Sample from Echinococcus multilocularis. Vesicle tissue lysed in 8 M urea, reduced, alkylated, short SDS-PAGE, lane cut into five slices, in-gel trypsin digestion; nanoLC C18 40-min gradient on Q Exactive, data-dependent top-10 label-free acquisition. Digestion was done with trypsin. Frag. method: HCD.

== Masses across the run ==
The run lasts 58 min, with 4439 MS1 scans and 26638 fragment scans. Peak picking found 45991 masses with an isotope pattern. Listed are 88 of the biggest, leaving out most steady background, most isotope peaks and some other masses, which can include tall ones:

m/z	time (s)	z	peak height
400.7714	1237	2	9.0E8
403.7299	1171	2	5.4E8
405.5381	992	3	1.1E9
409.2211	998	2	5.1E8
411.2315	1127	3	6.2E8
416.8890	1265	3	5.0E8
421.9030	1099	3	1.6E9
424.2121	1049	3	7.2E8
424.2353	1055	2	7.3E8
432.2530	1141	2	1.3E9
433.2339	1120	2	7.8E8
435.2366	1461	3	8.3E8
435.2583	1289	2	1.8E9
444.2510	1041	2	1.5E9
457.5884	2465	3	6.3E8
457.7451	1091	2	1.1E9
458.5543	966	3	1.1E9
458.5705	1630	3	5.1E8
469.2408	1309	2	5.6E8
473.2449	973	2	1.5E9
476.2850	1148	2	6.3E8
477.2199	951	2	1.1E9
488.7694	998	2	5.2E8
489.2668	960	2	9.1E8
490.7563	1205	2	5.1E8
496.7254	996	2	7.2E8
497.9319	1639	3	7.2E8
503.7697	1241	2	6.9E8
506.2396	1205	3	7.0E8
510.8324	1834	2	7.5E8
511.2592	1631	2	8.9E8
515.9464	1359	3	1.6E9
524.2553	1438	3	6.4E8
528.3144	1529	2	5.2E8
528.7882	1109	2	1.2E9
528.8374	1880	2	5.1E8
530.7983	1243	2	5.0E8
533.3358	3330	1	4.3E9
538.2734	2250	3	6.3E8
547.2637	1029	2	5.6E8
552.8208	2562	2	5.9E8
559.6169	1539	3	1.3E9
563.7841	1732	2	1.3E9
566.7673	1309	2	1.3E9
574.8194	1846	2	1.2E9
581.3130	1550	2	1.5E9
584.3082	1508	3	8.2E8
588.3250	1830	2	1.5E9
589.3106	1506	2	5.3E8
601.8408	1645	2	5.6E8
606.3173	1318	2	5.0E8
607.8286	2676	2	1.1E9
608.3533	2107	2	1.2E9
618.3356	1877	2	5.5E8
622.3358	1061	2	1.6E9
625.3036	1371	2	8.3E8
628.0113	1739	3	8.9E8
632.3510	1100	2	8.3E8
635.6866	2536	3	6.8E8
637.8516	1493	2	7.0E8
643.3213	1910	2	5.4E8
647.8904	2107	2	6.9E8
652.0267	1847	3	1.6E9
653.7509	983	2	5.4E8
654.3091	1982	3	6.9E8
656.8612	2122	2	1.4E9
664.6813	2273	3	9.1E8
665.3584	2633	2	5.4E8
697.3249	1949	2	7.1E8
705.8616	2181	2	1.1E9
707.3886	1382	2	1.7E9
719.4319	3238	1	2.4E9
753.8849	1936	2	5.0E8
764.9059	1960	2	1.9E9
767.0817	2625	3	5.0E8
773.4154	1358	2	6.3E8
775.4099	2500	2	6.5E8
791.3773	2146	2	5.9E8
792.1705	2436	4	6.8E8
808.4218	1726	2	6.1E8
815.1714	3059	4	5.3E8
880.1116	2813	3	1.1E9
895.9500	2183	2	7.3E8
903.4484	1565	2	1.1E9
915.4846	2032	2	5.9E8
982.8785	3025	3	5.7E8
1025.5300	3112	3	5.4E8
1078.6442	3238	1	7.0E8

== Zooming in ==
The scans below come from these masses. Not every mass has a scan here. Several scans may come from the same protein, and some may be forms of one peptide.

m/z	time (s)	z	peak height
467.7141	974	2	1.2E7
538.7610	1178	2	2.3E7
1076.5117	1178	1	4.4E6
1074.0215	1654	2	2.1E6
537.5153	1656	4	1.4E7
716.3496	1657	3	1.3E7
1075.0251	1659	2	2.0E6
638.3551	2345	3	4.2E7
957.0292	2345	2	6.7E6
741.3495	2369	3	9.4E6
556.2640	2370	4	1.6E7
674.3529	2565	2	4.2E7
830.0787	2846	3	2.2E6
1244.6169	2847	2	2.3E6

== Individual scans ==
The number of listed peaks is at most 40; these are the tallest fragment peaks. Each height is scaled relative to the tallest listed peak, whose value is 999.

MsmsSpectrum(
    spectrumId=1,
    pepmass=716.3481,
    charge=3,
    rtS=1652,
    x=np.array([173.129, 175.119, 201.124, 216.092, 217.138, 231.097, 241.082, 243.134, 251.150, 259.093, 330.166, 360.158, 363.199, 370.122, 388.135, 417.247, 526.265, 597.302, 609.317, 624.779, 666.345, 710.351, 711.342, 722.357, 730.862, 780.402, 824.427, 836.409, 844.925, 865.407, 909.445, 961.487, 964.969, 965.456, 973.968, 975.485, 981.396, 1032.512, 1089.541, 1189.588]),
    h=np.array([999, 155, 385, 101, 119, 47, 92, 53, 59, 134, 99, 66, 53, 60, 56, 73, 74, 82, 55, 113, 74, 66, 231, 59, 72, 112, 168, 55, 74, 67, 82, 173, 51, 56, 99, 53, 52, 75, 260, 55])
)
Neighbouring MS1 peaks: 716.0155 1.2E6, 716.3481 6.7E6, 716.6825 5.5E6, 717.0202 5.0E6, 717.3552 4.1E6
Match: SLEEEVENKGAHLNAYTSR
Match probability: 0.99
Peak labels: y1 +R 175.119, y3 +TS 363.199, y4 +Y 526.265, y5 +A 597.302, y6 +N 711.342, y7 +L 824.427, y8 +H 961.487, y9 +A 1032.512, y10 +G 1089.541, y11(2+) +K 609.317, y12(2+) +N 666.345, y13(2+) +E 730.862, y14(2+) +V 780.402, y15(2+) +E 844.925, y16(2+) +E 909.445, y17(2+) +E 973.968, b2 +SL 201.124, b3 +E 330.166, y13-NH3(2+) 722.357, y15-NH3(2+) 836.409, y17-H2O(2+) 964.969, y17-NH3(2+) 965.456, a2 173.129, p-H2O(3+) 710.351, int. EE-CO 231.097, int. EE-H2O 241.082, int. LE 243.134, int. HL 251.150, int. EE 259.093, int. EEE-H2O 370.122, int. EEE 388.135

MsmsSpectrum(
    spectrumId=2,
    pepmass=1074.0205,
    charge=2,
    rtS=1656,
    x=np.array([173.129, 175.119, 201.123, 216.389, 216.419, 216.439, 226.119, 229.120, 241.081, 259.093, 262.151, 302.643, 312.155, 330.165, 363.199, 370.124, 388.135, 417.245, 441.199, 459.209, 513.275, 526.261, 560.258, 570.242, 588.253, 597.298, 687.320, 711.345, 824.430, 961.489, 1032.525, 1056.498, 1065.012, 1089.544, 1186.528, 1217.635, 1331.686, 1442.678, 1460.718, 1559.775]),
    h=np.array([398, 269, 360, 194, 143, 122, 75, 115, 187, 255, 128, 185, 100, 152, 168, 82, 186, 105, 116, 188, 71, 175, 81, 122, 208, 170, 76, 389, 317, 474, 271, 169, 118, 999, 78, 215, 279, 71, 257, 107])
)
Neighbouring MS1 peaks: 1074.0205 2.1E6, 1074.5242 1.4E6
The same neutral mass as scan 1, in a different charge state and at about the same time. The peaks in common include that scan's y3, y4, y5, y6, y7, y8, y9 and y10.
Match: SLEEEVENKGAHLNAYTSR
Match probability: 0.99
Peak labels: y1 +R 175.119, y2 +S 262.151, y3 +T 363.199, y4 +Y 526.261, y5 +A 597.298, y6 +N 711.345, y7 +L 824.430, y8 +H 961.489, y9 +A 1032.525, y10 +G 1089.544, y11 +K 1217.635, y12 +N 1331.686, y13 +E 1460.718, y14 +V 1559.775, b2 +SL 201.123, b3 +E 330.165, b4 +E 459.209, b5 +E 588.253, b6 +V 687.320, b3-H2O 312.155, b4-H2O 441.199, b5-H2O 570.242, a2 173.129, a5 560.258, p-H2O(2+) 1065.012, int. EV 229.120, int. EE-H2O 241.081, int. EE 259.093, int. EEE-H2O 370.124, int. EEE 388.135

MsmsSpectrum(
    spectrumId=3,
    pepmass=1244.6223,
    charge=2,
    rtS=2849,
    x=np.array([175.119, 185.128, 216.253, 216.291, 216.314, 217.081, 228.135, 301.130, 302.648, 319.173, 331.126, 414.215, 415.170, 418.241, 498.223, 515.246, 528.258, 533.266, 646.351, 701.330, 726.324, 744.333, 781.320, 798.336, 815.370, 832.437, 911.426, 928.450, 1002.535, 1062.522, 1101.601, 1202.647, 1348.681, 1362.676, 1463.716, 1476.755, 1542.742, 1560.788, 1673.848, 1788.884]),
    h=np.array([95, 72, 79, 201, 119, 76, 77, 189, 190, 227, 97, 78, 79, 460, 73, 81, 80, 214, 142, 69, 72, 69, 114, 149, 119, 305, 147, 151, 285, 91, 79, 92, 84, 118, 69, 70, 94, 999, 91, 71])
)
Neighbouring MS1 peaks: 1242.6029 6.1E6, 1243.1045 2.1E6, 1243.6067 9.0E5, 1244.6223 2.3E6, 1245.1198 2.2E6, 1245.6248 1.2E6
Match: IASENWNLPTC(cam)TVGLWIDVGSR
Match probability: 0.99
Peak labels: y1 +R 175.119, y3 +GS 319.173, y4 +V 418.241, y5 +D 533.266, y6 +I 646.351, y7 +W 832.437, y9 +GL 1002.535, y10 +V 1101.601, y11 +T 1202.647, y12 +C(cam) 1362.676, y13 +T 1463.716, y14 +P 1560.788, y15 +L 1673.848, b2 +IA 185.128, b5 +SEN 515.246, b6 +W 701.330, b7 +N 815.370, b8 +L 928.450, b5-NH3 498.223, b7-NH3 798.336, b8-NH3 911.426, int. SE 217.081, int. NL 228.135, int. NW 301.130, int. SEN 331.126, int. WNL 414.215, int. NWN 415.170, int. NWNL 528.258

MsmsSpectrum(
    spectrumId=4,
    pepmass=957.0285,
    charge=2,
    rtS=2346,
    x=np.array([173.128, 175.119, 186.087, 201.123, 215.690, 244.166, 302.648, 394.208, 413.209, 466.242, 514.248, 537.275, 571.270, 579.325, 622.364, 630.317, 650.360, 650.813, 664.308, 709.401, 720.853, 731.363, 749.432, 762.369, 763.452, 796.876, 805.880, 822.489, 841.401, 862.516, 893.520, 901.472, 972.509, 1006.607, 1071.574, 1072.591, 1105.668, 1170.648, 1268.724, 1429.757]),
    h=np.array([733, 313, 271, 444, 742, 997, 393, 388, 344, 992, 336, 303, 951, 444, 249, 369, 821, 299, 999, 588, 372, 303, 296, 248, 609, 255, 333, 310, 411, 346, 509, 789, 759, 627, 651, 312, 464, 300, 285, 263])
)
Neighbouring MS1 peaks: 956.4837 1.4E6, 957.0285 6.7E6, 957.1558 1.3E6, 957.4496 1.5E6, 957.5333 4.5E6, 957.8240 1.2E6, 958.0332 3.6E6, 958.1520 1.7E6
Match: SIGTATNYVLAIGSAHIPK
Match probability: 0.90
Peak labels: y2 +PK 244.166, y7 709.401, y8 +I 822.489, y9 +A 893.520, y10 +L 1006.607, y11 +V 1105.668, y12 +Y 1268.724, b2 +SI 201.123, a2 173.128

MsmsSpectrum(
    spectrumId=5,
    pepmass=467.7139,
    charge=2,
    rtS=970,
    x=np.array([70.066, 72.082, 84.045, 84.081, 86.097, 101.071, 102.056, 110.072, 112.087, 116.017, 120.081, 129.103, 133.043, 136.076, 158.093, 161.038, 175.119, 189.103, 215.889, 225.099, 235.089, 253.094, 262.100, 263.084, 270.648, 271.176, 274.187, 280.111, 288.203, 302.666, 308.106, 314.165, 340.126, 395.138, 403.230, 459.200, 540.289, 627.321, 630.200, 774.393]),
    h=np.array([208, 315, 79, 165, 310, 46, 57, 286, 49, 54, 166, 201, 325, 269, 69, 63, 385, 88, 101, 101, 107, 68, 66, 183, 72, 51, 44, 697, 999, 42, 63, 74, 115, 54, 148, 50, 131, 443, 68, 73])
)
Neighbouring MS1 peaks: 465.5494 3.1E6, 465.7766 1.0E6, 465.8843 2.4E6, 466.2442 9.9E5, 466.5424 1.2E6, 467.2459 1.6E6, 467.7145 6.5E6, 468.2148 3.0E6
Match: C(cam)FSHDLR
Match probability: 0.99
Peak labels: y1 +R 175.119, y2 +L 288.203, y3 +D 403.230, y4 +H 540.289, y4(2+) 270.648, y5 +S 627.321, y5(2+) 314.165, y6 +F 774.393, b2 +C(cam)F 308.106, b3 +S 395.138, y1-NH3 158.093, y2-NH3 271.176, a1 133.043, a2 280.111, p-NH3(2+) 459.200, int. SH 225.099, int. HD 253.094, int. SHD 340.126, immonium L/I 86.097, immonium H 110.072, immonium R-NH3 112.087, immonium F 120.081

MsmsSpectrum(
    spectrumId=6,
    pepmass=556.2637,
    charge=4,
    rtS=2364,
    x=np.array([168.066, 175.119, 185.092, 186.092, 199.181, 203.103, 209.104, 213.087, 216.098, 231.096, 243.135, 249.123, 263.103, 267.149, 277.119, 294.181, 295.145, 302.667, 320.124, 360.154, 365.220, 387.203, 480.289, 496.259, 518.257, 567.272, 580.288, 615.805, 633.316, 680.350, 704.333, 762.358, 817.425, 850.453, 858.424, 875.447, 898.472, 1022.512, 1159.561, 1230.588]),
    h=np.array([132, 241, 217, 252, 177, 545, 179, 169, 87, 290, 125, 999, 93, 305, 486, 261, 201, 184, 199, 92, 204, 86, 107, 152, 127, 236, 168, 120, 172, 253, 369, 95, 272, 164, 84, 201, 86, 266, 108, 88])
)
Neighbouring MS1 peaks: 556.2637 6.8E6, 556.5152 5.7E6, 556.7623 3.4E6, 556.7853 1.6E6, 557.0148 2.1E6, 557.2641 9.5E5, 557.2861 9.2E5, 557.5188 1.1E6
Match: FETETNNGVAHFLEHMAFK
Match probability: 0.99
Peak labels: y2 +FK 294.181, y3 +A 365.220, y4 +M 496.259, y5 +H 633.316, y6 +E 762.358, y7 +L 875.447, y8 +F 1022.512, y9 +H 1159.561, y9(2+) 580.288, y10 +A 1230.588, y10(2+) 615.805, y15(2+) 858.424, b2 +FE 277.119, b3-H2O 360.154, a2 249.123, int. ET-CO 203.103, int. AH 209.104, int. ET-H2O 213.087, int. TN 216.098, int. ET 231.096, int. LE 243.135
Another precursor seems to contribute: FDGILGMGFR (2+), giving y1 175.119, b2 263.103, b3 320.124, y5 567.272, y6 680.350, y8 850.453

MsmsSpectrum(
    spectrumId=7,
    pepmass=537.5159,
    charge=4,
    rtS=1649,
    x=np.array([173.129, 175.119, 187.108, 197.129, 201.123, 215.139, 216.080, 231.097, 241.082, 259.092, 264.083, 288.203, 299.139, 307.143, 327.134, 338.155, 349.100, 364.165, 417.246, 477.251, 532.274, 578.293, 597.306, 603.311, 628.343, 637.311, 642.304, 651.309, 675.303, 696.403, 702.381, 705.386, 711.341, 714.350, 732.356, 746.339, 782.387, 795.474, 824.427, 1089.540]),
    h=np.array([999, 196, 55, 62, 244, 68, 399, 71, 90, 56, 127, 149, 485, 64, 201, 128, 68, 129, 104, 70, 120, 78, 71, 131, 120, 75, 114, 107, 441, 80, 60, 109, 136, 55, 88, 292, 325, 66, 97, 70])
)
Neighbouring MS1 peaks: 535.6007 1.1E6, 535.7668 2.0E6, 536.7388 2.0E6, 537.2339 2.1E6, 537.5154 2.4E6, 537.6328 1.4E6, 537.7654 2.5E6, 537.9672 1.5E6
Same neutral mass as scan 2, at another charge and at about the same time. Recurring here: that scan's b2, y1, y5, y6, y7 and y10.
Match: SLEEEVENKGAHLNAYTSR
Match probability: 0.90
Peak labels: y1 +R 175.119, y5 597.306, y6 +N 711.341, y7 +L 824.427, y10 +GAH 1089.540, b2 +SL 201.123, a2 173.129

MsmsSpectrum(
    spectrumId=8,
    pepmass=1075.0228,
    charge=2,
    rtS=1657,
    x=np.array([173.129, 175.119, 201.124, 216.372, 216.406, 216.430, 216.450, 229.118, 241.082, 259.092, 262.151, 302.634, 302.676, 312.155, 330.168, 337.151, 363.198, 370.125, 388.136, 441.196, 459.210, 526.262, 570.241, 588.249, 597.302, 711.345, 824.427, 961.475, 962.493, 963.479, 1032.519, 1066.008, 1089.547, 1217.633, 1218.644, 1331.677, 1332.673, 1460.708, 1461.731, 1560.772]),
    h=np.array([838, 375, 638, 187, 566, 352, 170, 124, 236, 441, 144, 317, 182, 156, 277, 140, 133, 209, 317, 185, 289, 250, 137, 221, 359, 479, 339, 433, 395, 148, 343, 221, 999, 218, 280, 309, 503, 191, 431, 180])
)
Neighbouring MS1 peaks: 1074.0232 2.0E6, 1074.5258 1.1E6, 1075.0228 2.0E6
Match: SLEEEVENKGAHLNAYTSR selected as M+2
Match probability: 0.65
Next best: SLEEEVEN(deam)KGAHLNAYTSR selected as M+1 - 0.35
Peak labels (best match): y1 +R 175.119, y2 +S 262.151, y3 +T 363.198, y4 +Y 526.262, y5 +A 597.302, y6 +N 711.345, y7 +L 824.427, y8 +H 961.475, y9 +A 1032.519, y10 +G 1089.547, y11 +K 1217.633, y12 +N 1331.677, y13 +E 1460.708, b2 +SL 201.124, b3 +E 330.168, b4 +E 459.210, b5 +E 588.249, b3-H2O 312.155, b4-H2O 441.196, b5-H2O 570.241, a2 173.129, int. EV 229.118, int. EE-H2O 241.082, int. EE 259.092, int. EEE-H2O 370.125, int. EEE 388.136, y11 M+1 1218.644, y12 M+1 1332.673

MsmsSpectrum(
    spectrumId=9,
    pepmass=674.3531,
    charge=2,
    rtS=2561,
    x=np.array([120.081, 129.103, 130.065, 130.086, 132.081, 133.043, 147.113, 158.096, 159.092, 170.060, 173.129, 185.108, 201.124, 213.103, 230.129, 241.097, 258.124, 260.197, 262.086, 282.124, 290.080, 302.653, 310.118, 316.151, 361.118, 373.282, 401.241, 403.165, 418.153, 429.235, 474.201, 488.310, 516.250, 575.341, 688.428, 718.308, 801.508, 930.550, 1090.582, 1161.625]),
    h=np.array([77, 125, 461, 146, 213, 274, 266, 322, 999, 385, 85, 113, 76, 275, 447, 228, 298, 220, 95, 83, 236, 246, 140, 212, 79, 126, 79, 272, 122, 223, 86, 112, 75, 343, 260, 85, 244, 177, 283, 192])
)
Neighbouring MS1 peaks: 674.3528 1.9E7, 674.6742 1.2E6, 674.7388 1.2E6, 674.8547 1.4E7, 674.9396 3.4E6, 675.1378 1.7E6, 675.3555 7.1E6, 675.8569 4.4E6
Match: WAC(cam)ELISDIIK
Match probability: 0.99
Peak labels: y1 +K 147.113, y2 +I 260.197, y3 +I 373.282, y4 +D 488.310, y5 +S 575.341, y6 +I 688.428, y7 +L 801.508, y8 +E 930.550, y9 +C(cam) 1090.582, y10 +A 1161.625, b2 +WA 258.124, b3 +C(cam) 418.153, y1-H2O 129.103, y1-NH3 130.086, a2 230.129, int. IS-CO 173.129, int. IS 201.124, int. C(cam)E-CO 262.086, int. C(cam)E 290.080, int. ISD 316.151, int. AC(cam)E 361.118, int. C(cam)EL 403.165, int. LISD 429.235, int. AC(cam)EL 474.201, int. C(cam)ELI 516.250, immonium C(cam) 133.043, immonium W 159.092

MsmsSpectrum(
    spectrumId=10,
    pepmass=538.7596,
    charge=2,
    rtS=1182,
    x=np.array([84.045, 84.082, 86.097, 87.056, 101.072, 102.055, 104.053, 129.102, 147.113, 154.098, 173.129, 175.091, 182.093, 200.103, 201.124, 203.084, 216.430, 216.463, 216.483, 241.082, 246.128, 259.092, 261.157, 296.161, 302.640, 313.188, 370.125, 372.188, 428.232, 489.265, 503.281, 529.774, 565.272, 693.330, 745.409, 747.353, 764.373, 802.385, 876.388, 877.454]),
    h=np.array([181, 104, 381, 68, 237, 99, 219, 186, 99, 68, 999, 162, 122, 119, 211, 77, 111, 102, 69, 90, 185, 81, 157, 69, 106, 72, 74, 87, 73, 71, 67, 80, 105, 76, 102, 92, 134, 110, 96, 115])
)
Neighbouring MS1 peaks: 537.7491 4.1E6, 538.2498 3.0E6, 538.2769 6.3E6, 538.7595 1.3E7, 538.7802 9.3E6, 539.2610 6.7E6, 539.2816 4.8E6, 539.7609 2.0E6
Relative to scan 2, this peptide measures about 1070.52 Da lighter. Shared peaks include that scan's b2. Moved by the same mass: that scan's y11 to 147.113 (y1 here), y12 to 261.157 (y2 here), y14 to 489.265 (y4 here).
Match: SLEEEVENK
Match probability: 0.99
Peak labels: y1 +K 147.113, y2 +N 261.157, y4 +VE 489.265, y6 +EE 747.353, y7 +E 876.388, b2 +SL 201.124, y1-H2O 129.102, y3-H2O 372.188, a2 173.129, immonium E-H2O 84.045, immonium K-NH3 84.082, immonium L/I 86.097, immonium N 87.056, immonium E 102.055

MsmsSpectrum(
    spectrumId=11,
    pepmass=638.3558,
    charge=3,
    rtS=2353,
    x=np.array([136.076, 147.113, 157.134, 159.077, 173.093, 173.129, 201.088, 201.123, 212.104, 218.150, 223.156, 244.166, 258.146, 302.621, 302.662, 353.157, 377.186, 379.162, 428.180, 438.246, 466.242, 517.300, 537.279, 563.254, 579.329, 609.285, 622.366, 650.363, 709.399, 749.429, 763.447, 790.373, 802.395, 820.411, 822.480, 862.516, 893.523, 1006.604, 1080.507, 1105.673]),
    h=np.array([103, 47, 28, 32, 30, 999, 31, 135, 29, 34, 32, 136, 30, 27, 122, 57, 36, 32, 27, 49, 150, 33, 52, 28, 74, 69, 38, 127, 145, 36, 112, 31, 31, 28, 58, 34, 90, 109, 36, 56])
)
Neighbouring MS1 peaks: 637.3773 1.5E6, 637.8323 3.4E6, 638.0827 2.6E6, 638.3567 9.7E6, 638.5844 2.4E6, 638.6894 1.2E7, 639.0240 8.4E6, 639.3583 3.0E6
Same neutral mass as scan 4, in a different charge state and at about the same time. The peaks in common include scan 4's b2, y2, y7, y8, y9, y10 and y11.
Match: SIGTATNYVLAIGSAHIPK
Match probability: 0.98
Peak labels: y1 +K 147.113, y2 +P 244.166, y7 709.399, y8 +I 822.480, y9 +A 893.523, y10 +L 1006.604, y11 +V 1105.673, b2 +SI 201.123, b3 +G 258.146, b8-H2O 790.373, a2 173.129, int. GT 159.077, int. TA 173.093, int. GSAH 353.157, int. TNY 379.162, immonium Y 136.076

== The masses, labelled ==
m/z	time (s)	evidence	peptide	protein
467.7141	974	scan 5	C(cam)FSHDLR	Mitochondrial-processing peptidase subunit beta (A0A087VZ00)
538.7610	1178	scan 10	SLEEEVENK	Mitochondrial-processing peptidase subunit beta (A0A087VZ00)
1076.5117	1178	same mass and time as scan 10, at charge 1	SLEEEVENK	Mitochondrial-processing peptidase subunit beta (A0A087VZ00)
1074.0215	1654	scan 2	SLEEEVENKGAHLNAYTSR	Mitochondrial-processing peptidase subunit beta (A0A087VZ00)
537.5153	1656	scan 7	SLEEEVENKGAHLNAYTSR	Mitochondrial-processing peptidase subunit beta (A0A087VZ00)
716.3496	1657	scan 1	SLEEEVENKGAHLNAYTSR	Mitochondrial-processing peptidase subunit beta (A0A087VZ00)
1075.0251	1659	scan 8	SLEEEVENKGAHLNAYTSR selected as M+2 (uncertain)	Mitochondrial-processing peptidase subunit beta (A0A087VZ00)
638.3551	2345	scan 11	SIGTATNYVLAIGSAHIPK	Mitochondrial-processing peptidase subunit beta (A0A087VZ00)
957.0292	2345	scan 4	SIGTATNYVLAIGSAHIPK	Mitochondrial-processing peptidase subunit beta (A0A087VZ00)
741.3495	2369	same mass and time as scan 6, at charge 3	FETETNNGVAHFLEHMAFK	Mitochondrial-processing peptidase subunit beta (A0A087VZ00)
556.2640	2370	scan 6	FETETNNGVAHFLEHMAFK	Mitochondrial-processing peptidase subunit beta (A0A087VZ00)
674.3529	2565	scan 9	WAC(cam)ELISDIIK	Mitochondrial-processing peptidase subunit beta (A0A087VZ00)
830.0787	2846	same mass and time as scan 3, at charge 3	IASENWNLPTC(cam)TVGLWIDVGSR	Mitochondrial-processing peptidase subunit beta (A0A087VZ00)
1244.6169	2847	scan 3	IASENWNLPTC(cam)TVGLWIDVGSR	Mitochondrial-processing peptidase subunit beta (A0A087VZ00)

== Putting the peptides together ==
- Scans 1, 2, 3, 4, 5, 6, 7, 8, 9, 10 and 11: 7 peptides of Mitochondrial-processing peptidase subunit beta (EmuJ_000113700, A0A087VZ00). These scans cover residues 21-39, 51-91, 100-118 and 127-144 of its 471 residues.